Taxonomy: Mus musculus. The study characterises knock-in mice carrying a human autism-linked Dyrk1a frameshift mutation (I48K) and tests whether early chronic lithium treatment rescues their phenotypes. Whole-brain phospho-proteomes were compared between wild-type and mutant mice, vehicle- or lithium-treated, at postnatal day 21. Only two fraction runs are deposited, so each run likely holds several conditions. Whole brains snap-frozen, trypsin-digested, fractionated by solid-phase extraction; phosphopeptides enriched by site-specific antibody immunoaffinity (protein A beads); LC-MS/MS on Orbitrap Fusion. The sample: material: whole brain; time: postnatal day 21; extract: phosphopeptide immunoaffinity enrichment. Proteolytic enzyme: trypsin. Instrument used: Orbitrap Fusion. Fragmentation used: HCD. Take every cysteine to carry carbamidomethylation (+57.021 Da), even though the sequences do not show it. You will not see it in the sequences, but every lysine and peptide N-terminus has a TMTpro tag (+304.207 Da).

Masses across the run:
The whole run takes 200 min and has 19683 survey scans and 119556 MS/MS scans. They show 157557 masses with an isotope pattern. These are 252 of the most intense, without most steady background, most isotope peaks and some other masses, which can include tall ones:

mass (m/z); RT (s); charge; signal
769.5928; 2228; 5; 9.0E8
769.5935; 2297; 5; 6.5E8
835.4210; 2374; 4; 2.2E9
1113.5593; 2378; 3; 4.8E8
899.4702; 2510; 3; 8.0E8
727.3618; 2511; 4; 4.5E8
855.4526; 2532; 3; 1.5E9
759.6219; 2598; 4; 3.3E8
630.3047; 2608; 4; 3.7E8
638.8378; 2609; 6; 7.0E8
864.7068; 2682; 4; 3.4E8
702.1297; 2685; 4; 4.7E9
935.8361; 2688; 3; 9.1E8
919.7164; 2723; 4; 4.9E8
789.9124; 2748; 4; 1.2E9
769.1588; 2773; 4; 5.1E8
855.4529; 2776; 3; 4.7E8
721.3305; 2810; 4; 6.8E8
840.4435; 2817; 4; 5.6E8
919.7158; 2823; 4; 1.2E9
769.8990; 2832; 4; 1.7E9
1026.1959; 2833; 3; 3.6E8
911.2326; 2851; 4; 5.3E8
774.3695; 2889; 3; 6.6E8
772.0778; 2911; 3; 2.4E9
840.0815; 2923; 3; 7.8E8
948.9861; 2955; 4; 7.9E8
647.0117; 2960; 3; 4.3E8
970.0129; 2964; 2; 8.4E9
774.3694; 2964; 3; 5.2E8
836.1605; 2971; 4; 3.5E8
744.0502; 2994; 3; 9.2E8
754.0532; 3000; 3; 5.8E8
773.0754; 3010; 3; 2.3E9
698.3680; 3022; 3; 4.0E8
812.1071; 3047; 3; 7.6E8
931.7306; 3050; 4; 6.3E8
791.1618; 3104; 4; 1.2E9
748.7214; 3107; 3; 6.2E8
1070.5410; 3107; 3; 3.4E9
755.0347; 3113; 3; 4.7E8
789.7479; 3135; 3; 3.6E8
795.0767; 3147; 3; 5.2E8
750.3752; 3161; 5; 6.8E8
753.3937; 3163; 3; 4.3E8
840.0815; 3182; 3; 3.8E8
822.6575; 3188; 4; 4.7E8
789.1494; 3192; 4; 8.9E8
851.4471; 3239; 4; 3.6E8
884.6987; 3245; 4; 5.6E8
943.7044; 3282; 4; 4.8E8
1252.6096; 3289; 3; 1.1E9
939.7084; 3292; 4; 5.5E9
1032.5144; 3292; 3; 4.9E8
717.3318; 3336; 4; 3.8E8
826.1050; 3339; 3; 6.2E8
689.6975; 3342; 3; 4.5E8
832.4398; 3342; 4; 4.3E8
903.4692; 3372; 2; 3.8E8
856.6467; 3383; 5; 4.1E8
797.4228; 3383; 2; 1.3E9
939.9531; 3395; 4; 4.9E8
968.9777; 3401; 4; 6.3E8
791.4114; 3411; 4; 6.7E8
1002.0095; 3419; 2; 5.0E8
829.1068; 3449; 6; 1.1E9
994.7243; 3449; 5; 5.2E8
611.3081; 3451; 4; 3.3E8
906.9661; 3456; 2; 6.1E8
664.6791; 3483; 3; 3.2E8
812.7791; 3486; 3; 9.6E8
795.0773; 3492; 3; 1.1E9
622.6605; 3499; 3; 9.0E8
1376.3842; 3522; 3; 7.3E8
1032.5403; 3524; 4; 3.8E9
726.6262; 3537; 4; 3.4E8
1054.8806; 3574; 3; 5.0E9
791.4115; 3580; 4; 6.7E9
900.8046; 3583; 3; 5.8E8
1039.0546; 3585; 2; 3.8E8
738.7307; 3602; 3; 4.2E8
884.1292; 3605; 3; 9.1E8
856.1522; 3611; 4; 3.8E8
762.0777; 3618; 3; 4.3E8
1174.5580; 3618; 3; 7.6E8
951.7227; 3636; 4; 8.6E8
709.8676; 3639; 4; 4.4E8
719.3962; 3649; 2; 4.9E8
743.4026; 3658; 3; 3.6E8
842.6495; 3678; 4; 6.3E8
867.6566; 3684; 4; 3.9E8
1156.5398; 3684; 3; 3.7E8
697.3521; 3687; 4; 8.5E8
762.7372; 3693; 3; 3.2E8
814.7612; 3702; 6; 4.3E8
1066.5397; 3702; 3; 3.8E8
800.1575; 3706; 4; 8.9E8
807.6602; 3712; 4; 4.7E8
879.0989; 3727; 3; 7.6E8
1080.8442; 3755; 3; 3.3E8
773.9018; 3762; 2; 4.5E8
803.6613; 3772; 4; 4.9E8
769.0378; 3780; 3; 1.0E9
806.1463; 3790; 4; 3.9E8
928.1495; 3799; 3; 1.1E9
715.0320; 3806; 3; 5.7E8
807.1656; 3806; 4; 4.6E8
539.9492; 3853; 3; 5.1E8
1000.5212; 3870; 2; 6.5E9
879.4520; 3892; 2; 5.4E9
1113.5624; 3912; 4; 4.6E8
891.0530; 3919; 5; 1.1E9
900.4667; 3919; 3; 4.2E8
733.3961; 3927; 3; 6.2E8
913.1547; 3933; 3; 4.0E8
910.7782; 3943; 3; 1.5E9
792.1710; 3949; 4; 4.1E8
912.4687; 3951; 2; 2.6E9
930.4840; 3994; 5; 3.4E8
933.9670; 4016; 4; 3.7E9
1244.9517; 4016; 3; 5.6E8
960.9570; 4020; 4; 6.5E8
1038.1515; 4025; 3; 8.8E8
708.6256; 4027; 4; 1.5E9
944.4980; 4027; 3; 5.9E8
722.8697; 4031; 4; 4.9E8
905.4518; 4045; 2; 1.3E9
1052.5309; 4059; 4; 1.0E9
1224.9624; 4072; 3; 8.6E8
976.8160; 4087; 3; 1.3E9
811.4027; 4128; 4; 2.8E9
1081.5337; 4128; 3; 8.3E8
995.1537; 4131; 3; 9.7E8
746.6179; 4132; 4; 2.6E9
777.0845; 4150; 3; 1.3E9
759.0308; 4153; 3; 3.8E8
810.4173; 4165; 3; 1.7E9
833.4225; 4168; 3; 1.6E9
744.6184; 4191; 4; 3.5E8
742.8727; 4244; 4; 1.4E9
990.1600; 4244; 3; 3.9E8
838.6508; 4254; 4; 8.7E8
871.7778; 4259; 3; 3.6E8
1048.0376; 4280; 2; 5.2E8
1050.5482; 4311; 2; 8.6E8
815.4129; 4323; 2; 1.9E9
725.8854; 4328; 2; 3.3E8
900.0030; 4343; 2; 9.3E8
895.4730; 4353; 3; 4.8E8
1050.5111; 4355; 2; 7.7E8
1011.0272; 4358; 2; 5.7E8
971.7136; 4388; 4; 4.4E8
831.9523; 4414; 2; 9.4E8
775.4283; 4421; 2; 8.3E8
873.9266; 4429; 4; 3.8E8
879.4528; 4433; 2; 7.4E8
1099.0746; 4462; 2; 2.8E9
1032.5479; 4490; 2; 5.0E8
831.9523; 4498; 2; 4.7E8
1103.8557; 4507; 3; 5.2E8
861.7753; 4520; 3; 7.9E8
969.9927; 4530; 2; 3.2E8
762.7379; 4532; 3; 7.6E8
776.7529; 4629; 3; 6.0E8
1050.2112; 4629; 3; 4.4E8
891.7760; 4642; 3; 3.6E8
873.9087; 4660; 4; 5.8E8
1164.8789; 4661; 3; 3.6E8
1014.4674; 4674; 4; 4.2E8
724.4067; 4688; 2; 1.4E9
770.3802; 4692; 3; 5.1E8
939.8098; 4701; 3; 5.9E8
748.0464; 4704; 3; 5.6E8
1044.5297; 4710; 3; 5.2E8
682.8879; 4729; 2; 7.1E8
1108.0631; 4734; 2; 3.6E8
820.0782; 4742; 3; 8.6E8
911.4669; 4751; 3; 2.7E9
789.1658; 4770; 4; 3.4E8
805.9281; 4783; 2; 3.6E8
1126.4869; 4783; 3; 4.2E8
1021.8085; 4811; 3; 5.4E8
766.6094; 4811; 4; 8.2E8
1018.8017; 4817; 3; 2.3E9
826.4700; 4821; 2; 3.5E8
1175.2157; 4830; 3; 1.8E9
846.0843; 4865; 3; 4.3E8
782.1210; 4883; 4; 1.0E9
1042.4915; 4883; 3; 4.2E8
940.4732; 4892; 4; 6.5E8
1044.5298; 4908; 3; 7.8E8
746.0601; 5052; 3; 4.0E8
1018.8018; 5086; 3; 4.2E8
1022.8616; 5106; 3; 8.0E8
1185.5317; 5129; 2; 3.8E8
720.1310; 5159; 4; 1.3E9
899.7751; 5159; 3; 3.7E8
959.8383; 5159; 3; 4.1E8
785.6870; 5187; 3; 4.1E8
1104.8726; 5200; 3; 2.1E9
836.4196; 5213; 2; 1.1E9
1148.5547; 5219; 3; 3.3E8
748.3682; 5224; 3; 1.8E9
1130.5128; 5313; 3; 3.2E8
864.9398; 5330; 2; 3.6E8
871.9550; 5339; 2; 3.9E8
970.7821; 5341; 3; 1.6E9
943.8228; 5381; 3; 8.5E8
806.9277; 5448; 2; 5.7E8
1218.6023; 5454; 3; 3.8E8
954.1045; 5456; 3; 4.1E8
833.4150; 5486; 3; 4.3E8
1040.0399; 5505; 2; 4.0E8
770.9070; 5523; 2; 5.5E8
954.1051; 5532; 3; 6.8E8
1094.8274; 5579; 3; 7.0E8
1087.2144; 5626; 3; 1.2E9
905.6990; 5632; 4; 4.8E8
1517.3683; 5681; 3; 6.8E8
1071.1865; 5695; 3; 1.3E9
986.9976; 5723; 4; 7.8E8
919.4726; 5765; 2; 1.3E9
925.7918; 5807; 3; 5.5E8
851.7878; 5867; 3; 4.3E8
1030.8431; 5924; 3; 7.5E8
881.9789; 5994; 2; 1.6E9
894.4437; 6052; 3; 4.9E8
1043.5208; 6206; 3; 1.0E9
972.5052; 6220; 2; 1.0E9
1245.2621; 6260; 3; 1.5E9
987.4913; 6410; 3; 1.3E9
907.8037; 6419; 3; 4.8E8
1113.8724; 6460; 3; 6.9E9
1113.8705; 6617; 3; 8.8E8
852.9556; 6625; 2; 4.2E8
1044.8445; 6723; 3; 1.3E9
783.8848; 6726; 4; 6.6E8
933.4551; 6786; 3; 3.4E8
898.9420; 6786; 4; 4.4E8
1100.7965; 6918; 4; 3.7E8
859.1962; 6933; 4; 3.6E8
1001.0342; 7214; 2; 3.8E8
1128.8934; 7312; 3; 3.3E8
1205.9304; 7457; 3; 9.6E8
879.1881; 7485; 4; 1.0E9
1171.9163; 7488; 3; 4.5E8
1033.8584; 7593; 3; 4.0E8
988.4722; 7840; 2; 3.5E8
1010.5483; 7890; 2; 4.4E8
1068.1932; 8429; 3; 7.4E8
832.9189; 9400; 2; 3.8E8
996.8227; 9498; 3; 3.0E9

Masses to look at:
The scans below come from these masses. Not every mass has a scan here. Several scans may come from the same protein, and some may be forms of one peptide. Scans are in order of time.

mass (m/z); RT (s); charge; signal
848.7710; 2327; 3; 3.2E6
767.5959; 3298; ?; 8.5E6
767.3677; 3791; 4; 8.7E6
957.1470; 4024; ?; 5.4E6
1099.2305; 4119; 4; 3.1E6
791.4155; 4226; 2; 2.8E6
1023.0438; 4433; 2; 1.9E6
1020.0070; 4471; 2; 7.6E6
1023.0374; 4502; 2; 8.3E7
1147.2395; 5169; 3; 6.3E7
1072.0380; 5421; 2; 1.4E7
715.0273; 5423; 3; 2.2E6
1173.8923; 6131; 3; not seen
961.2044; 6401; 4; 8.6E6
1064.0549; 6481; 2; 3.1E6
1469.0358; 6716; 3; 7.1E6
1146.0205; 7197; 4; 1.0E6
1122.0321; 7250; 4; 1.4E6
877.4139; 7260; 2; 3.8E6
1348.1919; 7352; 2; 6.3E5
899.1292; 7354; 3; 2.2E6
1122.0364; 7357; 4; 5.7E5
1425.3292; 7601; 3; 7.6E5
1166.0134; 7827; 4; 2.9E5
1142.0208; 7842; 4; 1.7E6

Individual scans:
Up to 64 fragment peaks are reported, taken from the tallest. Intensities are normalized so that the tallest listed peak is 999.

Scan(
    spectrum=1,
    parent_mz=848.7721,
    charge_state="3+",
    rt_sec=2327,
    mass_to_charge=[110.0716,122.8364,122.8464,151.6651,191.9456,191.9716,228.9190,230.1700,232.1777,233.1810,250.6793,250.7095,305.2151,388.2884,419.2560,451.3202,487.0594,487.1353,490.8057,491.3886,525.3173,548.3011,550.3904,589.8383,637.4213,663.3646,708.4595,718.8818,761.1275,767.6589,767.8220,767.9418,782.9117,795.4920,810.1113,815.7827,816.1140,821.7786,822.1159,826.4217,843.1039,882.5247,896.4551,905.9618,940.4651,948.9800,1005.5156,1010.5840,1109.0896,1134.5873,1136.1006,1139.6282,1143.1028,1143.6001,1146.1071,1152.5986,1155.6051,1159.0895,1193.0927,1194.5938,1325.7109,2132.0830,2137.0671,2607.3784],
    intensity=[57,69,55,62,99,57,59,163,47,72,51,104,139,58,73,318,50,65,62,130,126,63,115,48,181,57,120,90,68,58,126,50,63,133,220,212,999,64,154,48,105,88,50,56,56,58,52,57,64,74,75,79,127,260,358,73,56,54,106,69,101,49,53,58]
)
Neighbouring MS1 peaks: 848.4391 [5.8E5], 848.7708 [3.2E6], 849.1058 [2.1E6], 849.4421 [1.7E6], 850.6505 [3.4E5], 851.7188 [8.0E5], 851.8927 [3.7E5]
Putative peptide: NEKS(ph)EEEQSSASVK, probability 99%
Source protein: Heterogeneous nuclear ribonucleoproteins C1/C2 (Hnrnpc, Q9Z204)
Peak labels: prec-H3PO4+++ 816.1140; y1 451.3202; y3 637.4213; whole tag 305.2151; y5 795.4920; b4-H3PO4++ 525.3173; y4 708.4595; y2 550.3904; prec-NH3+++ 843.1039; b7-H3PO4++ 718.8818; y6 882.5247; y8 1139.6282; b1 419.2560; b2 548.3011; b8-H3PO4++ 782.9117; b3++ 490.8057; b12-H3PO4++ 948.9800; y7 1010.5840; b5-H3PO4++ 589.8383; b9-H3PO4++ 826.4217

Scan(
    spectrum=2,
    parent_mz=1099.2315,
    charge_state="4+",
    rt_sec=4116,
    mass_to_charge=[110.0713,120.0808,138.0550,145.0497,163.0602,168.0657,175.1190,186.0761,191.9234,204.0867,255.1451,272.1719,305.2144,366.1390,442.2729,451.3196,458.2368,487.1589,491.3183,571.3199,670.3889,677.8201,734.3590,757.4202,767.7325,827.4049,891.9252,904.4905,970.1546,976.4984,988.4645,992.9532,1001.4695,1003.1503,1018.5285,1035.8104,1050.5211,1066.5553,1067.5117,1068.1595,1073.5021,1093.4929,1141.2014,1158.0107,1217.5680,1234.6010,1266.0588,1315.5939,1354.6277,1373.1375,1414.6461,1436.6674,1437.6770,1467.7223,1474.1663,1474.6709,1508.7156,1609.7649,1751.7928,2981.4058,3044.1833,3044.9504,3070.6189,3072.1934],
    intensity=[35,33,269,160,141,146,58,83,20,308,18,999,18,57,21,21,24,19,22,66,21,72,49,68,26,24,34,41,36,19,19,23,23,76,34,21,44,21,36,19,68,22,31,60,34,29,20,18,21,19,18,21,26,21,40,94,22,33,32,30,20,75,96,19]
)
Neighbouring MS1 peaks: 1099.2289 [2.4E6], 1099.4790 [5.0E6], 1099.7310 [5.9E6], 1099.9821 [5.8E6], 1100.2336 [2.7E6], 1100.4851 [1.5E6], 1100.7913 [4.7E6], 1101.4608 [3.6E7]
Putative peptide: HNN(HexNAc2Hex6)DTQHIWESDSNEFSVIADPR, probability 90%
Source protein: Endoplasmin (Hsp90b1, P08113)
Peak labels: y2 272.1719; HexNAc 204.0867; HexNAc fragment 138.0550; HexNAc-2H2O 168.0657; HexNAc-H2O 186.0761; y7 757.4202; Y1+++ 1073.5021; y5 571.3199; y1 175.1190; HexHexNAc 366.1390; y8 904.4905; immonium H 110.0713; immonium F 120.0808; Y1++ 1609.7649; y15 1751.7928; Y2+++ 1141.2014; y11 1234.6010; y13 iso1 1437.6770; y4 458.2368; y17-NH3++ 992.9532; y17++ 1001.4695; y6 670.3889; b1 442.2729; y13 1436.6674; whole tag 305.2144; y2-NH3 255.1451

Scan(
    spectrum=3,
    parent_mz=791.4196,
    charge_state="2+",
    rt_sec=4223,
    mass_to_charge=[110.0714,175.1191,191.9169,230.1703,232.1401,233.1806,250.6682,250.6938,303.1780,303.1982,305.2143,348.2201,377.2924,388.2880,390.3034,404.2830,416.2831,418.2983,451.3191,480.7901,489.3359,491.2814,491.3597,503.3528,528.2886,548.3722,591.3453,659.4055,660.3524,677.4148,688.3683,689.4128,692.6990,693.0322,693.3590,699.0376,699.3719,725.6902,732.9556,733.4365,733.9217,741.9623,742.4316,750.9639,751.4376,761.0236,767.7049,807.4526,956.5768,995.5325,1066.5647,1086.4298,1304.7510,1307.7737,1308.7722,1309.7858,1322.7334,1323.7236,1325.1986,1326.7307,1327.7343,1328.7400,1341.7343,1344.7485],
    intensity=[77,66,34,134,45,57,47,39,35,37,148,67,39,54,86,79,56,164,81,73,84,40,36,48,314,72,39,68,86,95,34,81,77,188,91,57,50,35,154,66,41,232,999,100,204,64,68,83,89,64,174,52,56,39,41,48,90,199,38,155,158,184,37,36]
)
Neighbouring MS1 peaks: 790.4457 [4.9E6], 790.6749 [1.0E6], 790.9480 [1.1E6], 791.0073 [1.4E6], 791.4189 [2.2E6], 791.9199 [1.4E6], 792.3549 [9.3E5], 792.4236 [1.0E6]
Putative peptide: IASTPLS(ph)PQAGR, probability 99%
Source protein: Sickle tail protein (Skt, A2AQ25)
Peak labels: prec-H3PO4++ 742.4316; y5 528.2886; y11-H3PO4 1066.5647; b1 418.2983; whole tag 305.2143; b4 677.4148; b7-H3PO4 956.5768; a1 390.3034; b2 489.3359; y8-H3PO4 807.4526; a3 548.3722; b4-H2O 659.4055; y1 175.1191; y10-H3PO4 995.5325; y2 232.1401; y3 303.1780

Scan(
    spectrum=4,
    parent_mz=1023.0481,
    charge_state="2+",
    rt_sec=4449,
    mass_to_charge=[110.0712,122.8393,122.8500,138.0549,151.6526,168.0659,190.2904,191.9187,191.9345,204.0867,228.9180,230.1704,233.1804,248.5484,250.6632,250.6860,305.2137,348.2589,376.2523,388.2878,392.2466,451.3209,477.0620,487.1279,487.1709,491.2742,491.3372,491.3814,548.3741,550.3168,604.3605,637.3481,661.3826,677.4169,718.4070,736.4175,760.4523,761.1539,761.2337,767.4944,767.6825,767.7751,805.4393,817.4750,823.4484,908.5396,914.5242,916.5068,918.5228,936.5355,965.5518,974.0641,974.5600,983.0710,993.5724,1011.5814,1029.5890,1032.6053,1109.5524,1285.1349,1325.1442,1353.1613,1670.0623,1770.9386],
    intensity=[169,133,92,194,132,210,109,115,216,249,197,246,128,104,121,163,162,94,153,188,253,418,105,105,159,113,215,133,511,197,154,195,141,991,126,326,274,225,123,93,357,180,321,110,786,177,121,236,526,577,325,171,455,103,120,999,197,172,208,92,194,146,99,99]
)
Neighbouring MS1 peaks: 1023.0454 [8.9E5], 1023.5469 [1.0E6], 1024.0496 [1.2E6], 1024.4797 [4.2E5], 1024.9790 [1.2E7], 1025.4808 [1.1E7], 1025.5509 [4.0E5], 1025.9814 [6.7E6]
Putative peptide: SSASVSLPPGT(ph)PEK, probability 99%
Source protein: Rootletin (Crocc, Q8CJ40)
Peak labels: y7-H3PO4 1011.5814; y3 677.4169; b6 823.4484; b7 936.5355; b7-H2O 918.5228; y1 451.3209; b5 736.4175; b6-H2O 805.4393; y4-H3PO4 760.4523; b1 392.2466; y7 1109.5524; b3 550.3168; b4 637.3481; a7 908.5396; prec-H3PO4++ 974.0641; whole tag 305.2137; b5-H2O 718.4070; y6-H3PO4 914.5242; y5-H3PO4 817.4750

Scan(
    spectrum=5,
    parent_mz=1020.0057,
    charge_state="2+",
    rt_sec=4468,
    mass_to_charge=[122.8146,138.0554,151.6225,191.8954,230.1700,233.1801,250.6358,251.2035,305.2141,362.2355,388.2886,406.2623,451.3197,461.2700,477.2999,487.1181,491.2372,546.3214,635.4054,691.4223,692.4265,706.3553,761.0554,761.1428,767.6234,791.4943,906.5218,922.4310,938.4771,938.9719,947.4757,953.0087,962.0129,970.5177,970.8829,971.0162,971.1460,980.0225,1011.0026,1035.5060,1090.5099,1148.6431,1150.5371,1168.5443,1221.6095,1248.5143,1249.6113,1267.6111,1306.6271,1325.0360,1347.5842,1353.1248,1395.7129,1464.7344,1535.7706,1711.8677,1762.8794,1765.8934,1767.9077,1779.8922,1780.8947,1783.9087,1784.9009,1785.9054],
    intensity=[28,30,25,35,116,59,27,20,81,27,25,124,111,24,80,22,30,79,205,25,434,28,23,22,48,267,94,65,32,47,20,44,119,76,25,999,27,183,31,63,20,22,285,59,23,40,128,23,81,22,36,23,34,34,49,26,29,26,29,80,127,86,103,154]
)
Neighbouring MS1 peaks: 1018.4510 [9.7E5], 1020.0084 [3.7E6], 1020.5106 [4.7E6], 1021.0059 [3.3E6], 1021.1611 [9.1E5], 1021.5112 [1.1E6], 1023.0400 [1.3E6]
Putative peptide: TAS(ph)CSELDVGPSK, probability 98%
Source protein: Kinesin-like protein KIF13A (Kif13a, Q9EQW7)
Peak labels: prec-H3PO4++ 971.0162; y4 692.4265; b8-H3PO4 1150.5371; y5 791.4943; y3 635.4054; b9-H3PO4 1249.6113; b1 406.2623; y1 451.3197; y6 906.5218; whole tag 305.2141; b10-H3PO4 1306.6271; b2 477.2999; b3-H3PO4 546.3214; b6-H3PO4 922.4310; b7-H3PO4 1035.5060; y12-H3PO4 1535.7706; b8 1248.5143; b9 1347.5842; y10 1395.7129; y11-H3PO4 1464.7344; prec-H2O++ 1011.0026; b4-H3PO4 706.3553; y8 1148.6431

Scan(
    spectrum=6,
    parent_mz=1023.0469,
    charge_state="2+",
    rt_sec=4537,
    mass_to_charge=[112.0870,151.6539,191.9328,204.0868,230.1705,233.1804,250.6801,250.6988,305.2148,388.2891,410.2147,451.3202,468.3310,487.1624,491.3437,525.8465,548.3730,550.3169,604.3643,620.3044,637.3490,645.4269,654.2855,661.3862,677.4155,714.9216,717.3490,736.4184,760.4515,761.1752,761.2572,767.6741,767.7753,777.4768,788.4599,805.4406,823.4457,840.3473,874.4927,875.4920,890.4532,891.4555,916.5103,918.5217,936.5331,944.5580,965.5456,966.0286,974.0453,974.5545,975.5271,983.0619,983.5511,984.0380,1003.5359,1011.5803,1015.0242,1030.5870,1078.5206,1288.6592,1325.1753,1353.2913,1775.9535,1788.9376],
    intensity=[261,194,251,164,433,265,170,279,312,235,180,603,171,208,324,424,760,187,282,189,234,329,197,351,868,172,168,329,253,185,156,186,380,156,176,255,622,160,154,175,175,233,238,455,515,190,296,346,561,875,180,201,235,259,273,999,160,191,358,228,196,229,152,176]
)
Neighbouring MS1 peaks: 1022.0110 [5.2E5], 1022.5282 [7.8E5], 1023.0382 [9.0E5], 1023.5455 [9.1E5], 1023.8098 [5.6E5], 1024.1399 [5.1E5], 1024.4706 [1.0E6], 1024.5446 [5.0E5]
Same precursor as scan 4. Recurring here: scan 4's b3, b4, b5, b6, b7, y1 and y3.
Putative peptide: SSASVSLPPGT(ph)PEK, probability 99%
Source protein: Rootletin (Crocc, Q8CJ40)
Peak labels: y7-H3PO4 1011.5803; y3 677.4155; b6 823.4457; y1 451.3202; b7 936.5331; b7-H2O 918.5217; b5 736.4184; whole tag 305.2148; b6-H2O 805.4406; y4-H3PO4 760.4515; b4 637.3490; b3 550.3169

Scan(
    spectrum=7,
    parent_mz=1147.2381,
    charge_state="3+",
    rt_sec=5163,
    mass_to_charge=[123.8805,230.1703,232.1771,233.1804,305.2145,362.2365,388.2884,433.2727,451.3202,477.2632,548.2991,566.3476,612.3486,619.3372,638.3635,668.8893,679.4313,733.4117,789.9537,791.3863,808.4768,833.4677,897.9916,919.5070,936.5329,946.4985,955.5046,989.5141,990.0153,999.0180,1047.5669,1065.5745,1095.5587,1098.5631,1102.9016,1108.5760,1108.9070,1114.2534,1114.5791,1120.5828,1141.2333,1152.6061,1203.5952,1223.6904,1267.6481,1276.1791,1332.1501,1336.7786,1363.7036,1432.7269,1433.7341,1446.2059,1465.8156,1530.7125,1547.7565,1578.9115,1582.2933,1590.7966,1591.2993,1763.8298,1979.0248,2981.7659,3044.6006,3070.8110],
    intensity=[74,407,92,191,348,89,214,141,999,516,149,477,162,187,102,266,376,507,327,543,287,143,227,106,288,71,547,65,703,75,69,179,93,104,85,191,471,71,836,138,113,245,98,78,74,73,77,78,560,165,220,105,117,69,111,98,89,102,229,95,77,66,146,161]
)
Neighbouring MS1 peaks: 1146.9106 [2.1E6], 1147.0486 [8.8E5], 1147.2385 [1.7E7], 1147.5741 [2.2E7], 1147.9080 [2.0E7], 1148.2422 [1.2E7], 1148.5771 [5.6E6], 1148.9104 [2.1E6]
Putative peptide: GDAAGDKLELSEDS(ph)PNSEQELDK, probability 99%
Source protein: Sickle tail protein (Skt, A2AQ25)
Peak labels: y1 451.3202; prec-H3PO4+++ 1114.5791; b14-H3PO4++ 990.0153; y9 1363.7036; b13++ 955.5046; b6 791.3863; b2 477.2632; b9++ 733.4117; y2 566.3476; y3 679.4313; whole tag 305.2145; b10++ 789.9537; y5 936.5329; y4 808.4768; b8++ 668.8893; y7 1152.6061; b12++ 897.9916; y10-H3PO4 iso1 1433.7341; b4 619.3372; y6 1065.5745; y10-H3PO4 1432.7269; b7++ 612.3486; b3 548.2991; b11++ 833.4677; b9 1465.8156; prec-H2O+++ 1141.2333; y11-H3PO4 1547.7565; y5-NH3 919.5070; b22-H3PO4++ 1446.2059; b18-H3PO4++ 1203.5952; b10 1578.9115; y13-H3PO4 1763.8298; b16-H3PO4++ 1095.5587; b1 362.2365; b7 1223.6904; b8 1336.7786; b14-H3PO4 1979.0248; b20-H3PO4++ 1332.1501; y17-H3PO4++ 1276.1791; b13-H2O++ 946.4985; y6-H2O 1047.5669; y10 1530.7125

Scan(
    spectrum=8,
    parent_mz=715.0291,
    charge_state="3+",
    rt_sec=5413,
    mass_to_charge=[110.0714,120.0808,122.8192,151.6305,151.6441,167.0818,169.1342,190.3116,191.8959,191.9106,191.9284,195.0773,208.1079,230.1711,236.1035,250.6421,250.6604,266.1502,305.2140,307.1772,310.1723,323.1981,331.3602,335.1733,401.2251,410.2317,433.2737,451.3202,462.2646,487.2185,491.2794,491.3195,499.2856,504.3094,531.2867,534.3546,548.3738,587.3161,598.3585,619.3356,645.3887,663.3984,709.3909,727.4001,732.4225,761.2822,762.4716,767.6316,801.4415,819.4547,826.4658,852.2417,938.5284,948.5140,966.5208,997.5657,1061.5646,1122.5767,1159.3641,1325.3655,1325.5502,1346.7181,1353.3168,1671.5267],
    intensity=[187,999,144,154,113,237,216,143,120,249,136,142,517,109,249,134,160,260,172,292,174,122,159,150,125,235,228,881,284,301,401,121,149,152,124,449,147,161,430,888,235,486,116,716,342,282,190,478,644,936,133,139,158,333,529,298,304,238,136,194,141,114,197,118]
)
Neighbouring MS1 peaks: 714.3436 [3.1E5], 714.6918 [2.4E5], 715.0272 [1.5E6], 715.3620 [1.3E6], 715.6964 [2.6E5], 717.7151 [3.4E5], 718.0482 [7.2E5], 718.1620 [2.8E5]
Putative peptide: QADLSFSS(ph)PVEM(ox)K, probability 85% or QADLSFS(ph)SPVEM(ox)K, probability 15%
Source protein: Heterogeneous nuclear ribonucleoproteins C1/C2 (Hnrnpc, Q9Z204)
Peak labels (best match): immonium F 120.0808; b5 819.4547; b3 619.3356; y1 451.3202; y3 727.4001; b5-H2O 801.4415; b6 966.5208; y3-CH4SO 663.3984; y2-CH4SO 534.3546; y2 598.3585; b4 732.4225; b6-H2O 948.5140; y5++ 462.2646; b8-H3PO4 1122.5767; b1 433.2737; y4-CH4SO 762.4716; whole tag 305.2140; a6 938.5284; b2 504.3094; y4 826.4658; y3-H2O 709.3909

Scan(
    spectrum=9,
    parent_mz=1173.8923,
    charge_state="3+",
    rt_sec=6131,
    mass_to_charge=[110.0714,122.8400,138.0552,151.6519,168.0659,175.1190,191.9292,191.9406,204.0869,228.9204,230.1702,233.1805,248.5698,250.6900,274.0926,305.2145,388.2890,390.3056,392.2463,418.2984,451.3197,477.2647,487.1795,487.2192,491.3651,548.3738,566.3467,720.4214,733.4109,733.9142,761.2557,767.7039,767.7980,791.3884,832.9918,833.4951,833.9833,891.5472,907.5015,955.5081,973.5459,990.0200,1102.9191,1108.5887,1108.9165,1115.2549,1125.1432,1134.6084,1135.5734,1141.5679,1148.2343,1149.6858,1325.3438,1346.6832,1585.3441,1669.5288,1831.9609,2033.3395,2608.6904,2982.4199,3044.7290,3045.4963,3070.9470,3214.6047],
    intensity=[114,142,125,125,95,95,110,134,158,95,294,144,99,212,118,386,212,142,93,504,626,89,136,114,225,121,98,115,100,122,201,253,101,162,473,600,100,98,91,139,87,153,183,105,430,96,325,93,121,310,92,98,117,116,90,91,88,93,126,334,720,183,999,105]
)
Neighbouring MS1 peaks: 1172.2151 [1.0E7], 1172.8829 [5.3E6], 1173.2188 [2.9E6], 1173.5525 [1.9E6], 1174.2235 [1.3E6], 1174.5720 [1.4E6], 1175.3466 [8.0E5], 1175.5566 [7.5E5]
Compared with scan 7, this peptide measures about 79.96 Da heavier. Recurring here: that scan's b2, b6, b9++, b13++, y1 and y2.
Putative peptide: GDAAGDKLELSEDS(ph)PNS(ph)EQELDK, probability 85% or anything else, probability 15%
Source protein: Sickle tail protein (Skt, A2AQ25)
Peak labels: y1 451.3197; whole tag 305.2145; b6 791.3884; b14-H3PO4++ 990.0200; b13++ 955.5081; b9++ iso1 733.9142; b9++ 733.4109; y2 566.3467; y7-H3PO4 1134.6084; b2 477.2647

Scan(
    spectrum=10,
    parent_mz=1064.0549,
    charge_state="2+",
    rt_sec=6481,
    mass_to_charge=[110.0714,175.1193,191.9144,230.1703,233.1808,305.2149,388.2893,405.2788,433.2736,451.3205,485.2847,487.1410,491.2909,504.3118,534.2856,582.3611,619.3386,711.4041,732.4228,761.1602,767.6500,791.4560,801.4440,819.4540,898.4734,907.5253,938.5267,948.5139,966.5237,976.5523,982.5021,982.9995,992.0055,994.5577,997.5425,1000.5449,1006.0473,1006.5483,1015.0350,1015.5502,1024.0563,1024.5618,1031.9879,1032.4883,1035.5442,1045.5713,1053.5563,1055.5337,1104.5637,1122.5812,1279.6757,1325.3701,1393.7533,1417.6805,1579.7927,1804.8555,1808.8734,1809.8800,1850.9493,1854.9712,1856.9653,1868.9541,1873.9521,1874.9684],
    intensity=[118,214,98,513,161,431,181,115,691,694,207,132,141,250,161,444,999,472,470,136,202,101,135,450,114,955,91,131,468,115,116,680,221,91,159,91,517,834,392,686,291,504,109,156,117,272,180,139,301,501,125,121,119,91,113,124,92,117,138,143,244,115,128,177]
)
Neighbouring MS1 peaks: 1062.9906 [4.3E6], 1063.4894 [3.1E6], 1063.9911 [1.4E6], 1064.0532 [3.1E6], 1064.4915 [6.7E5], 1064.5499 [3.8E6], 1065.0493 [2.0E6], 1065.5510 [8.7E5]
Against scan 8, this peptide measures about 15.97 Da lighter. Shared peaks include scan 8's b1, b2, b3, b4, b5, b6 and y1.
Putative peptide: QADLSFSS(ph)PVEMK, probability 85% or anything else, probability 15%
Source protein: Heterogeneous nuclear ribonucleoproteins C1/C2 (Hnrnpc, Q9Z204)
Peak labels: b3 619.3386; y5 907.5253; y1 451.3205; b1 433.2736; b8-H3PO4 1122.5812; y3 711.4041; b4 732.4228; b6 966.5237; b5 819.4540; y2 582.3611; whole tag 305.2149; b2 504.3118; b7 1053.5563; prec-NH3++ 1055.5337; b5-H2O 801.4440; b6-H2O 948.5139; b7-H2O 1035.5442; y6-H3PO4 976.5523; a1 405.2788; a5 791.4560; a6 938.5267

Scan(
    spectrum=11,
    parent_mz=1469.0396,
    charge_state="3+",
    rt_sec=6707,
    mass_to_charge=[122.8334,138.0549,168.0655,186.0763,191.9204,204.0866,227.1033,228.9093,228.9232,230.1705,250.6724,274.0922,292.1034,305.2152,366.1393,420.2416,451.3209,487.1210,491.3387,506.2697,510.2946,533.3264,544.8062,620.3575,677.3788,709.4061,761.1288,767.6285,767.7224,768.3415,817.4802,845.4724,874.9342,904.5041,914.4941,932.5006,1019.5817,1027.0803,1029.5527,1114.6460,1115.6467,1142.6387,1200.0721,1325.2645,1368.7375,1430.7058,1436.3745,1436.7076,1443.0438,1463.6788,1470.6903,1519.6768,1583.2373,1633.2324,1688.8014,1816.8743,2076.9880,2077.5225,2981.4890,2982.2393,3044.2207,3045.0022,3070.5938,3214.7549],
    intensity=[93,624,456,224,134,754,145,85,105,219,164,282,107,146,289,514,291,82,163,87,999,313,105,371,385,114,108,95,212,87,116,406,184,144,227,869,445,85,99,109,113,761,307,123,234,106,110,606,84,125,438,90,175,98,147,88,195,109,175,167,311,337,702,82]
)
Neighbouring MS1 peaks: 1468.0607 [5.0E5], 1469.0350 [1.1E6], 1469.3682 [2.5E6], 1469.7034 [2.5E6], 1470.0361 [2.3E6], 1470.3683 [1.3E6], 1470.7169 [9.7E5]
Putative peptide: DISGPASPLPEPSLEDSSAQFEGSENCLS(ph)PGREEK, probability 85% or anything else, probability 15%
Source protein: Src homology 2 domain containing F (Shf, A2AQ89)
Peak labels: y6++ 510.2946; b7 932.5006; b9 1142.6387; b1 420.2416; y6 1019.5817; b6 845.4724; b4 677.3788; b3 620.3575; b2 533.3264; y1 451.3209; b11 1368.7375; b7-H2O 914.4941; y13-H3PO4++ 874.9342; y26-H3PO4++ 1583.2373; whole tag 305.2152; internal PE 227.1033; a7 904.5041; a6 817.4802; y3 709.4061; a9 iso1 1115.6467; prec-H3PO4+++ 1436.3745; a9 1114.6460; y7-H3PO4++ 544.8062; b8 1029.5527

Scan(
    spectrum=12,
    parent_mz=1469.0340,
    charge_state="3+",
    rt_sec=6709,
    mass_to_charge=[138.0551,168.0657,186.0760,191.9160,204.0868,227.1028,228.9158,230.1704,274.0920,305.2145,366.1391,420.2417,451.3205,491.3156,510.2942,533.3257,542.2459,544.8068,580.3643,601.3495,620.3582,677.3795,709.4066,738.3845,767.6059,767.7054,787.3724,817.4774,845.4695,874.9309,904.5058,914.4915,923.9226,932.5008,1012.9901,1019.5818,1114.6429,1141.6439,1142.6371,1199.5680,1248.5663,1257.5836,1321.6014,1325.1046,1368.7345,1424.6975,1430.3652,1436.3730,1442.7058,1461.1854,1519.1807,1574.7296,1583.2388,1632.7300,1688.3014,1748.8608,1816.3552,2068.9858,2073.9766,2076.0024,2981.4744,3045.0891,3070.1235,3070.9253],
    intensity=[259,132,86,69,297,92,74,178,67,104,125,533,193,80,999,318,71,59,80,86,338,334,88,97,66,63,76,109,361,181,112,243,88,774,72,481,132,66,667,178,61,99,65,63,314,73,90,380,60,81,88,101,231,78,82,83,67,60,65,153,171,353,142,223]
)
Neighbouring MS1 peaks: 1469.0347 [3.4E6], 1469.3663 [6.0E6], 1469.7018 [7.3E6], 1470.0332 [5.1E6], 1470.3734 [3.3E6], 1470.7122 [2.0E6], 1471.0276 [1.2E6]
The same precursor as scan 11 and at about the same time. The peaks in common include that scan's b6, b7, b9, b11, y1, y3, y6 and y6++.
Putative peptide: DISGPASPLPEPSLEDSSAQFEGSENCLS(ph)PGREEK, probability 99%
Source protein: Src homology 2 domain containing F (Shf, A2AQ89)
Peak labels: y6++ 510.2942; b7 932.5008; b9 1142.6371; b1 420.2417; y6 1019.5818; prec-H3PO4+++ 1436.3730; b6 845.4695; b3 620.3582; b4 677.3795; b2 533.3257; b11 1368.7345; b7-H2O 914.4915; y26-H3PO4++ 1583.2388; y1 451.3205; y13-H3PO4++ 874.9309; y19-H3PO4++ 1199.5680; a9 1114.6429; a7 904.5058; a6 817.4774; whole tag 305.2145; y10-H3PO4++ 738.3845; internal PE 227.1028; y13++ 923.9226; y24++ 1519.1807; y3 709.4066; y8-H3PO4++ 601.3495; y13-H3PO4 1748.8608; y28-H3PO4++ 1688.3014; y2 580.3643; y10++ 787.3724; y15-H3PO4++ 1012.9901; internal PSLED 542.2459; y21-H3PO4++ 1321.6014; y19++ 1248.5663; y7-H3PO4++ 544.8068

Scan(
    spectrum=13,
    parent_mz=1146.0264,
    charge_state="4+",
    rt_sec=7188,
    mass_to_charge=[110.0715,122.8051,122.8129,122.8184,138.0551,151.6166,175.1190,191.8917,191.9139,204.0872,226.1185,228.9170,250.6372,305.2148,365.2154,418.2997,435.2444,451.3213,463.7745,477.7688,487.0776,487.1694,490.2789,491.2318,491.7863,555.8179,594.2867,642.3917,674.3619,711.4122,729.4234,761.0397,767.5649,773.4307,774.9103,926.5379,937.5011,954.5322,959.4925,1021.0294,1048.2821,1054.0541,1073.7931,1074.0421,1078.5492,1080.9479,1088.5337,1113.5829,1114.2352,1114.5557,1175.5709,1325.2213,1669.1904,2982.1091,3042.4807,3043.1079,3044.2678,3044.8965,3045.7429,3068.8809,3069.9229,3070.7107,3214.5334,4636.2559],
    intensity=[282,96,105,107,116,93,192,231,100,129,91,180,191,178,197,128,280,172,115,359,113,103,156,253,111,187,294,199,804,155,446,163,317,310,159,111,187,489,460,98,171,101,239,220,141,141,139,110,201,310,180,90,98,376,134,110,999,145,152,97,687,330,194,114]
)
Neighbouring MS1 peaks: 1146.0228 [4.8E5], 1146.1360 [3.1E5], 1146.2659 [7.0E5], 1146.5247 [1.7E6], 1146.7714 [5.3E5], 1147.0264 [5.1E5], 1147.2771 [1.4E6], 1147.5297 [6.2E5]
Putative peptide: LSHSPQPPNLGDPVEHLS(ph)ETSGDS(ph)LEAM(ox)SEGEVPSPFAR, probability 20% or LSHSPQPPNLGDPVEHLS(ph)ETS(ph)GDSLEAM(ox)SEGEVPSPFAR, probability 20% or LSHSPQPPNLGDPVEHLSETS(ph)GDS(ph)LEAM(ox)SEGEVPSPFAR, probability 20% or LSHSPQPPNLGDPVEHLS(ph)ET(ph)SGDSLEAM(ox)SEGEVPSPFAR, probability 10% or anything else, probability 30%
Source protein: Sickle tail protein (Skt, A2AQ25), if the peptide is right
Peak labels (best match): y6 674.3619; b6 954.5322; y9 959.4925; b4 729.4234; b6++ 477.7688; y7 773.4307; internal PPNLGD 594.2867; immonium H 110.0715; b3 642.3917; b4++ 365.2154; y1 175.1190; b6-NH3 937.5011; y11 1175.5709; whole tag 305.2148; y4 490.2789; b4-H2O 711.4122; y10 1088.5337; b1 418.2997; a6 926.5379

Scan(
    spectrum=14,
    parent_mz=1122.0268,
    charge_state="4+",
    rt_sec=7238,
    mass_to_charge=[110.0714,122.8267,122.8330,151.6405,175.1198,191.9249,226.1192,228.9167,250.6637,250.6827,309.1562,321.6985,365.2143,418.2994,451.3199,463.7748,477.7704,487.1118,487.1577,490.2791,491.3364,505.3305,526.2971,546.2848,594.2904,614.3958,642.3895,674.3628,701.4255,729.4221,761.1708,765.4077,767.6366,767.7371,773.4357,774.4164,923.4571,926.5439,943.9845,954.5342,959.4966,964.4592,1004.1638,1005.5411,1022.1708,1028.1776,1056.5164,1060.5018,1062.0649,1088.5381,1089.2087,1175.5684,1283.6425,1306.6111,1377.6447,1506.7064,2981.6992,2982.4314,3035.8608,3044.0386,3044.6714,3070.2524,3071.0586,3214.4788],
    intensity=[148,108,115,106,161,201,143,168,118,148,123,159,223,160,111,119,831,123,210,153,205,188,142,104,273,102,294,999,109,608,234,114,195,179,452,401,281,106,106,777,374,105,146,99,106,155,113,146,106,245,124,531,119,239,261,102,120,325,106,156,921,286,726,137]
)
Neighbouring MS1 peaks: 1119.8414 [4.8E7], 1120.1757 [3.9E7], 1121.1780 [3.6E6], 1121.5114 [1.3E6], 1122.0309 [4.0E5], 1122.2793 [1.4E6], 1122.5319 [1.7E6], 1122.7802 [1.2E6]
Putative peptide: LSHSPQPPNLGDPVEHLS(ph)ETSGDSLEAMSEGEVPSPFAR, probability 40% or LSHSPQPPNLGDPVEHLSETS(ph)GDSLEAMSEGEVPSPFAR, probability 30% or LSHSPQPPNLGDPVEHLSET(ph)SGDSLEAMSEGEVPSPFAR, probability 20% or LSHSPQPPNLGDPVEHLSETSGDS(ph)LEAMSEGEVPSPFAR, probability 10%
Source protein: Sickle tail protein (Skt, A2AQ25)
Peak labels (best match): y6 674.3628; b6++ 477.7704; b6 954.5342; b4 729.4221; y11 1175.5684; y7 773.4357; b12++ 774.4164; y9 959.4966; b3 642.3895; internal PPNLGD 594.2904; y13 1377.6447; y10 1088.5381; y12 1306.6111; b4++ 365.2143; b2 505.3305; y1 175.1198; b1 418.2994; b3++ 321.6985; y4 490.2791; immonium H 110.0714; b27+++ 1060.5018; internal PQ 226.1192; b7++ 526.2971; internal PPN 309.1562; b22-H3PO4++ 1283.6425; b12-H2O++ 765.4077; a4 701.4255; a6 926.5439; b17++ 1062.0649; a3 614.3958

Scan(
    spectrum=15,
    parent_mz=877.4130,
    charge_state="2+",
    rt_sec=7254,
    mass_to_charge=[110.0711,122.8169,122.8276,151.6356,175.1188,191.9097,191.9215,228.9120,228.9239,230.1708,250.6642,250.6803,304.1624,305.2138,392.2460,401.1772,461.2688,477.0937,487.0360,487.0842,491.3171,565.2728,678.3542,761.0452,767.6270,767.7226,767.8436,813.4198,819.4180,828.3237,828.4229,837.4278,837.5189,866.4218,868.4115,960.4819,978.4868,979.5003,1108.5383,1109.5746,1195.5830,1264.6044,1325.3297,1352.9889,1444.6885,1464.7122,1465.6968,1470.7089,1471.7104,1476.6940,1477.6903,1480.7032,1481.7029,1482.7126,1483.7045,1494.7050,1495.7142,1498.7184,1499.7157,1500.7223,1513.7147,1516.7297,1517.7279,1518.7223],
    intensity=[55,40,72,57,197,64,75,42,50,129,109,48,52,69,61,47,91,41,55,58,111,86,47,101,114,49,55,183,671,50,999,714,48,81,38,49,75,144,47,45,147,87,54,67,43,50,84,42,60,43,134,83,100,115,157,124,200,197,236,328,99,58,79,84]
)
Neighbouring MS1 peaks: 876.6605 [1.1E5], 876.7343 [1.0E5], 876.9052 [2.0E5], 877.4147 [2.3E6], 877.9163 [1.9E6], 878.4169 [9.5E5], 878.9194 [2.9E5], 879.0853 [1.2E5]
Putative peptide: SS(ph)SELGMIFNER, probability 95%
Source protein: Polypeptide N-acetylgalactosaminyltransferase 11 (Galnt11, Q921L8)
Peak labels: prec-H3PO4++ 828.4229; y1 175.1188; b11-H3PO4 iso2 1483.7045; y10 1195.5830; y8 979.5003; b11-H3PO4 iso1 1482.7126; b11-H3PO4 1481.7029; b2-H3PO4 461.2688; y11-H3PO4 1264.6044; y4 565.2728; y7 866.4218; b7-H3PO4 978.4868; whole tag 305.2138; b1 392.2460; y2 304.1624; y9 1108.5383; y3-NH3 401.1772; y5 678.3542; prec-H2O++ 868.4115

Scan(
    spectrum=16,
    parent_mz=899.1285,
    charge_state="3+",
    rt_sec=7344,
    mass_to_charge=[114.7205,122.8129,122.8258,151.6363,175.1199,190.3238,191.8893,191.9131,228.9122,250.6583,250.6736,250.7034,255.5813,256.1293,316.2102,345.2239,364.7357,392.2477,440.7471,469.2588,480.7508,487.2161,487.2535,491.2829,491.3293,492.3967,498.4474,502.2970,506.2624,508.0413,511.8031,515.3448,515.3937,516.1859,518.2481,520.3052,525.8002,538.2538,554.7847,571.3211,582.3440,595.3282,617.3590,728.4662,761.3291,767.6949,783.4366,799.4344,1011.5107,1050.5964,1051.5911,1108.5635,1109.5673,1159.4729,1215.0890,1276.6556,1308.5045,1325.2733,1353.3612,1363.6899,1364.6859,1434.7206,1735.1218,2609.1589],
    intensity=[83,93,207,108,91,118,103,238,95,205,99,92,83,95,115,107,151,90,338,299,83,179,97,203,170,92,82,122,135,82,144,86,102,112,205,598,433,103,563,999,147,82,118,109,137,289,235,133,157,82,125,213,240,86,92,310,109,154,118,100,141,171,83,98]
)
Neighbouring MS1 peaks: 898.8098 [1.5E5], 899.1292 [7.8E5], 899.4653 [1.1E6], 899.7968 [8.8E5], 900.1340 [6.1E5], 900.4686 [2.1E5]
Putative peptide: SQPPS(ph)PGLIASPAPPDLDPEAVR, probability 99%
Source protein: Rootletin (Crocc, Q8CJ40)
Peak labels: y5 571.3211; b2 520.3052; y10++ 554.7847; y12 1276.6556; y10 iso1 1109.5673; b5-H3PO4 783.4366; y10 1108.5635; y14 1434.7206; y9 1011.5107; y13 iso1 1364.6859; y9++ 506.2624; y7 799.4344; b2-H2O 502.2970; b3 617.3590; internal PPS(ph)PG 516.1859; y3 345.2239; internal PPDLD 538.2538; y13 1363.6899; internal ASP 256.1293; y1 175.1199; b1 392.2477; b8-H3PO4 1050.5964

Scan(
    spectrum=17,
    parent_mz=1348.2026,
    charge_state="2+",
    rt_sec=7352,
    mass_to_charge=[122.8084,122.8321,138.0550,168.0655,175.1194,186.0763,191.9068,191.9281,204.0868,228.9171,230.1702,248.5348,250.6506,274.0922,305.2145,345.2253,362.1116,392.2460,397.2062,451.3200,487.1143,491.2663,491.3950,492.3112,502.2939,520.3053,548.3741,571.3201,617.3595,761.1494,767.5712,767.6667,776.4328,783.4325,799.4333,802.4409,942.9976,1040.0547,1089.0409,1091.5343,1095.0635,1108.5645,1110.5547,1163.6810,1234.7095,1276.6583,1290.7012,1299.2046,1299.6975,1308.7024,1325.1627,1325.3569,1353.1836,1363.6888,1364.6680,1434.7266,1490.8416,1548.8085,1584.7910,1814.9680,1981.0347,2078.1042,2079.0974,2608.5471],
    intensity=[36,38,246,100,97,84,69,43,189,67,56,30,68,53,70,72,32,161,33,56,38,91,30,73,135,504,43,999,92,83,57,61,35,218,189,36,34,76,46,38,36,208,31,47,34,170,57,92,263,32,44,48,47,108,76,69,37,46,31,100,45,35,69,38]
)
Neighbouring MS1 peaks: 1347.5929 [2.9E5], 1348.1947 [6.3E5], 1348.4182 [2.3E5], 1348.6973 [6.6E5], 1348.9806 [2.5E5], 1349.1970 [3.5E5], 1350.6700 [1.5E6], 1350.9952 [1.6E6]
The same neutral mass as scan 16, at another charge and at about the same time. Shared peaks include scan 16's y1, y3, y5, y7, y10, y12, y13 and y14.
Putative peptide: SQPPS(ph)PGLIASPAPPDLDPEAVR, probability 90%
Source protein: Rootletin (Crocc, Q8CJ40)
Peak labels: y5 571.3201; b2 520.3053; prec-H3PO4++ iso1 1299.6975; b5-H3PO4 783.4325; y10 1108.5645; y7 799.4333; y12 1276.6583; b1 392.2460; b2-H2O 502.2939; y13 1363.6888; y18 1814.9680; y1 175.1194; b3 617.3595; prec-H3PO4++ 1299.2046; a2 492.3112; y3 345.2253; whole tag 305.2145; y14 1434.7266; y21-H3PO4 iso1 2079.0974; b9-H3PO4 1163.6810; y20-H3PO4 1981.0347; y10-NH3 1091.5343; y21-H3PO4 2078.1042; b10-H3PO4 1234.7095; internal PEAV 397.2062; internal PPS(ph) 362.1116

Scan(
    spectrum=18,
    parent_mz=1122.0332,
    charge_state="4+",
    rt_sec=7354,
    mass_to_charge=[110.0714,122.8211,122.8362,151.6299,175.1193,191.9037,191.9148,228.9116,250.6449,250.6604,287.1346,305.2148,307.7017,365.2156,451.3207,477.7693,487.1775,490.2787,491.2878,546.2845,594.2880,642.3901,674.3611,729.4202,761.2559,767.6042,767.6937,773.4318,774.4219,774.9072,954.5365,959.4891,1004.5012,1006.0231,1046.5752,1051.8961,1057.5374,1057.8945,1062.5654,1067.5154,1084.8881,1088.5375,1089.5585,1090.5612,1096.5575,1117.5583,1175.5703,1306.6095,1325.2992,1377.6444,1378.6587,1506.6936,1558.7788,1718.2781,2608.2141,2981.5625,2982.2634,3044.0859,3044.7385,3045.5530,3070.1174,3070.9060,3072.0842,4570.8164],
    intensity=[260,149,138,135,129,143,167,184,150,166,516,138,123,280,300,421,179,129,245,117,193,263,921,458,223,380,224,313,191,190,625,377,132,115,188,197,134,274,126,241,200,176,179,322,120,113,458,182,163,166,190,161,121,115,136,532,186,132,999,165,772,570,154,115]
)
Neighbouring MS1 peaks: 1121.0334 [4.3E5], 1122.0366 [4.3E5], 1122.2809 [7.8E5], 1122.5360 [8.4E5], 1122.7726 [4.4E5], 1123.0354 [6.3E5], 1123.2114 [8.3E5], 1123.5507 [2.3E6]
Putative peptide: LSHSPQPPNLGDPVEHLS(ph)ETSGDSLEAMSEGEVPSPFAR, probability 40% or LSHSPQPPNLGDPVEHLSETS(ph)GDSLEAMSEGEVPSPFAR, probability 20% or LSHSPQPPNLGDPVEHLSETSGDS(ph)LEAMSEGEVPSPFAR, probability 20% or LSHSPQPPNLGDPVEHLSET(ph)SGDSLEAMSEGEVPSPFAR, probability 10%
Source protein: Sickle tail protein (Skt, A2AQ25)
Peak labels (best match): y6 674.3611; b6 954.5365; b4 729.4202; y11 1175.5703; b6++ 477.7693; y9 959.4891; y7 773.4318; b4++ 365.2156; b3 642.3901; immonium H 110.0714; internal PPNLGD 594.2880; b12++ 774.4219; y13 iso1 1378.6587; y12 1306.6095; y10 1088.5375; y13 1377.6444; y14 1506.6936; whole tag 305.2148; y4 490.2787; y1 175.1193

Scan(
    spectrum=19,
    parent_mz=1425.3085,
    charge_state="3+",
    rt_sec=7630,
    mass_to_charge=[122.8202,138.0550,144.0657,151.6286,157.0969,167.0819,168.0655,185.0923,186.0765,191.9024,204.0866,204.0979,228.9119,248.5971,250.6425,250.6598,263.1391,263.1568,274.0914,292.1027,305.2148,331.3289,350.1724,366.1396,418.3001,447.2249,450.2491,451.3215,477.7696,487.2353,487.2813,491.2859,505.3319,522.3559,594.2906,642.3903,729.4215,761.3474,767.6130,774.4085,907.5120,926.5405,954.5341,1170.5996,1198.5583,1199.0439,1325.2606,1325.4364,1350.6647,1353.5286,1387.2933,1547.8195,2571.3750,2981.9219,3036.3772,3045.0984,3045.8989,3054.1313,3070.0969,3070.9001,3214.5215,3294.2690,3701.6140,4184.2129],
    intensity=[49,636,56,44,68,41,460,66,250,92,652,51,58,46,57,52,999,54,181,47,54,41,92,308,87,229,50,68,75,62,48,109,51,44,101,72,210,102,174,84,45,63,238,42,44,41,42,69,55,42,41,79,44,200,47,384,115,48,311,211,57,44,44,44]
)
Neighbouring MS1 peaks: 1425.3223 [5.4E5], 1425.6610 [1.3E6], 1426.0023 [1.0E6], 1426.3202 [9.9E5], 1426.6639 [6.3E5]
Putative peptide: LSHSPQPPNLGDPVEHLSETSGDSLEAM(ox)S(ph)EGEVPSPF, probability 25% or LSHSPQPPNLGDPVEHLSETSGDS(ph)LEAM(ox)SEGEVPSPF, probability 25% or LSHSPQPPNLGDPVEHLSETS(ph)GDSLEAM(ox)SEGEVPSPF, probability 15% or LSHSPQPPNLGDPVEHLS(ph)ETSGDSLEAM(ox)SEGEVPSPF, probability 10% or anything else, probability 25%
Source protein: Sickle tail protein (Skt, A2AQ25), if the peptide is right
Peak labels (best match): y2 263.1391; b6 954.5341; y4 447.2249; b4 729.4215; internal PPNLGD 594.2906; y3 350.1724; b1 418.3001; b12++ 774.4085; b12 1547.8195; b6++ 477.7696; b3 642.3903; a6 926.5405; whole tag 305.2148; b2 505.3319

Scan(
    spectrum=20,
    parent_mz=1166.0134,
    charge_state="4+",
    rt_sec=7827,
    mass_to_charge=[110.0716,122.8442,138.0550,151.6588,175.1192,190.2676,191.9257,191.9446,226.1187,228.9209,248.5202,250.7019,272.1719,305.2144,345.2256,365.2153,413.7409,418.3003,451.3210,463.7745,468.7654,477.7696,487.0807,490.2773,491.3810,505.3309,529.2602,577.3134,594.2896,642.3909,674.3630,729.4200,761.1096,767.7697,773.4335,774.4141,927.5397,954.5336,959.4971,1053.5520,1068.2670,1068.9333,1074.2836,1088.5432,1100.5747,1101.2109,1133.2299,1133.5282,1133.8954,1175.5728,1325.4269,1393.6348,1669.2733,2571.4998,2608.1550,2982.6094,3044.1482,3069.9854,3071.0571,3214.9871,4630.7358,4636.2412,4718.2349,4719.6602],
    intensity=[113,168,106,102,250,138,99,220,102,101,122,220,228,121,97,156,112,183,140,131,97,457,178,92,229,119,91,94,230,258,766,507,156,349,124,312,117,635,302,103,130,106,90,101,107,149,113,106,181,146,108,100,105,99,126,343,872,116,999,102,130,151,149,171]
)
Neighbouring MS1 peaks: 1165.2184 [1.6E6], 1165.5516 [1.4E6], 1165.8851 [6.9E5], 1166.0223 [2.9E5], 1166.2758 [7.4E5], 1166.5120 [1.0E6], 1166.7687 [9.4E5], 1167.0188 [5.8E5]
Putative peptide: LSHSPQPPNLGDPVEHLS(ph)ETS(ph)GDS(ph)LEAM(ox)SEGEVPSPFAR, probability 35% or LSHSPQPPNLGDPVEHLS(ph)ET(ph)SGDS(ph)LEAM(ox)SEGEVPSPFAR, probability 20% or LSHSPQPPNLGDPVEHLS(ph)ET(ph)S(ph)GDSLEAM(ox)SEGEVPSPFAR, probability 15% or LSHSPQPPNLGDPVEHLSET(ph)S(ph)GDS(ph)LEAM(ox)SEGEVPSPFAR, probability 15% or anything else, probability 15%
Source protein: Sickle tail protein (Skt, A2AQ25)
Peak labels (best match): y6 674.3630; b6 954.5336; b4 729.4200; b6++ 477.7696; b12++ 774.4141; y9 959.4971; b3 642.3909; y1 175.1192; internal PPNLGD 594.2896; b1 418.3003; b4++ 365.2153; y11 1175.5728; y7 773.4335; whole tag 305.2144; b2 505.3309; immonium H 110.0716; b5++ 413.7409; b17-NH3++ 1053.5520; y10 1088.5432; y13 1393.6348; b6-H2O++ 468.7654; y5 577.3134; y4 490.2773

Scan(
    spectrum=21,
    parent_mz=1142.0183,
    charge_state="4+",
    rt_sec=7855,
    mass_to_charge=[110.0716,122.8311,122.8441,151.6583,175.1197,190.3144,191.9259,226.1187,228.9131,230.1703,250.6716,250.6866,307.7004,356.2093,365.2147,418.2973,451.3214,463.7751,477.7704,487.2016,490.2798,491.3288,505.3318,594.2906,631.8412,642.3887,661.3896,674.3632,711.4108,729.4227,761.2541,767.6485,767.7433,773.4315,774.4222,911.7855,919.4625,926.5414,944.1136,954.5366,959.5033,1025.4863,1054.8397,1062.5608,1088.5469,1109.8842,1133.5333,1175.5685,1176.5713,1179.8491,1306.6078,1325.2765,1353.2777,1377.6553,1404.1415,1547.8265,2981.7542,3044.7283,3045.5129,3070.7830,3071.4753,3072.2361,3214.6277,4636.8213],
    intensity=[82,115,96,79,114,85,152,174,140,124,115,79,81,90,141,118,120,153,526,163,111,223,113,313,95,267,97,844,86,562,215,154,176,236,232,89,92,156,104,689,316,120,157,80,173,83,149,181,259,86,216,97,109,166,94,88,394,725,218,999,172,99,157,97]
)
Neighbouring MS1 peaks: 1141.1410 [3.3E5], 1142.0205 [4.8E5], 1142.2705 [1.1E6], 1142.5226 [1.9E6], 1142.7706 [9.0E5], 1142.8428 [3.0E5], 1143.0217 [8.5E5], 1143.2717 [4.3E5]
Putative peptide: LSHSPQPPNLGDPVEHLS(ph)ETSGDS(ph)LEAMSEGEVPSPFAR, probability 20% or LSHSPQPPNLGDPVEHLS(ph)ETS(ph)GDSLEAMSEGEVPSPFAR, probability 20% or LSHSPQPPNLGDPVEHLSETS(ph)GDS(ph)LEAMSEGEVPSPFAR, probability 20% or LSHSPQPPNLGDPVEHLS(ph)ET(ph)SGDSLEAMSEGEVPSPFAR, probability 10% or anything else, probability 30%
Source protein: Sickle tail protein (Skt, A2AQ25), if the peptide is right
Peak labels (best match): y6 674.3632; b6 954.5366; b4 729.4227; b6++ 477.7704; y9 959.5033; internal PPNLGD 594.2906; b3 642.3887; y11 iso1 1176.5713; y7 773.4315; b12++ 774.4222; y12 1306.6078; y11 1175.5685; internal PQ 226.1187; y10 1088.5469; y13 1377.6553; a6 926.5414; b4++ 365.2147; b1 418.2973; y1 175.1197; b2 505.3318; y4 490.2798; b9++ 631.8412; b4-H2O++ 356.2093; b12 1547.8265; b4-H2O 711.4108; immonium H 110.0716

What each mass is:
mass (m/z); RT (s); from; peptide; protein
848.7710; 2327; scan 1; NEKS(ph)EEEQSSASVK; Hnrnpc
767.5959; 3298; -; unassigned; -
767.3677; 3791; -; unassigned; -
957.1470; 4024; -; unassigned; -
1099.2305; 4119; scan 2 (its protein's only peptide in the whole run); HNN(HexNAc2Hex6)DTQHIWESDSNEFSVIADPR; Hsp90b1 (rests on one peptide)
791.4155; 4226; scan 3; IASTPLS(ph)PQAGR; Skt
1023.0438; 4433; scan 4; SSASVSLPPGT(ph)PEK; Crocc
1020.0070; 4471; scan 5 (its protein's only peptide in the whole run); TAS(ph)CSELDVGPSK; Kif13a (rests on one peptide)
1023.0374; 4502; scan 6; SSASVSLPPGT(ph)PEK; Crocc
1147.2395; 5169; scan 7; GDAAGDKLELSEDS(ph)PNSEQELDK; Skt
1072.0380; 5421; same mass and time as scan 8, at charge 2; QADLSFSS(ph)PVEM(ox)K (site uncertain); Hnrnpc
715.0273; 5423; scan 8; QADLSFSS(ph)PVEM(ox)K (site uncertain); Hnrnpc
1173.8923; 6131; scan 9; GDAAGDKLELSEDS(ph)PNS(ph)EQELDK; Skt
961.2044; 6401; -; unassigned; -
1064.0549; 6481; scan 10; QADLSFSS(ph)PVEMK; Hnrnpc
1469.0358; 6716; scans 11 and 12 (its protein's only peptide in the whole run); DISGPASPLPEPSLEDSSAQFEGSENCLS(ph)PGREEK; Shf (rests on one peptide)
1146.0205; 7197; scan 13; LSHSPQPPNLGDPVEHLS(ph)ETSGDS(ph)LEAM(ox)SEGEVPSPFAR (only a guess); Skt, if the peptide is right
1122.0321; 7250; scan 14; LSHSPQPPNLGDPVEHLS(ph)ETSGDSLEAMSEGEVPSPFAR (site uncertain); Skt
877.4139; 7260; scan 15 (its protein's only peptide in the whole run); SS(ph)SELGMIFNER; Galnt11 (rests on one peptide)
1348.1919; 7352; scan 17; SQPPS(ph)PGLIASPAPPDLDPEAVR; Crocc
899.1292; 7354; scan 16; SQPPS(ph)PGLIASPAPPDLDPEAVR; Crocc
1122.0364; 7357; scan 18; LSHSPQPPNLGDPVEHLS(ph)ETSGDSLEAMSEGEVPSPFAR (site uncertain); Skt
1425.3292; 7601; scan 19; LSHSPQPPNLGDPVEHLSETSGDSLEAM(ox)S(ph)EGEVPSPF (only a guess); Skt, if the peptide is right
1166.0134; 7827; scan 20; LSHSPQPPNLGDPVEHLS(ph)ETS(ph)GDS(ph)LEAM(ox)SEGEVPSPFAR (site uncertain); Skt
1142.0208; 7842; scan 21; LSHSPQPPNLGDPVEHLS(ph)ETSGDS(ph)LEAMSEGEVPSPFAR (only a guess); Skt, if the peptide is right

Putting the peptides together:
- Scans 1, 8 and 10: 2 peptides of Heterogeneous nuclear ribonucleoproteins C1/C2 (Hnrnpc, Q9Z204). These scans cover residues 225-251 of its 313 residues.
- Scans 3, 7, 9, 14, 18 and 20: 3 peptides of Sickle tail protein (Skt, A2AQ25). These scans cover residues 124-162, 1022-1044 and 1837-1848 of its 1946 residues. Scans 13, 19 and 21 may belong here too.
- Scans 4, 6, 16 and 17: 2 peptides of Rootletin (Crocc, Q8CJ40). These scans cover residues 1479-1501 and 1996-2009 of its 2009 residues.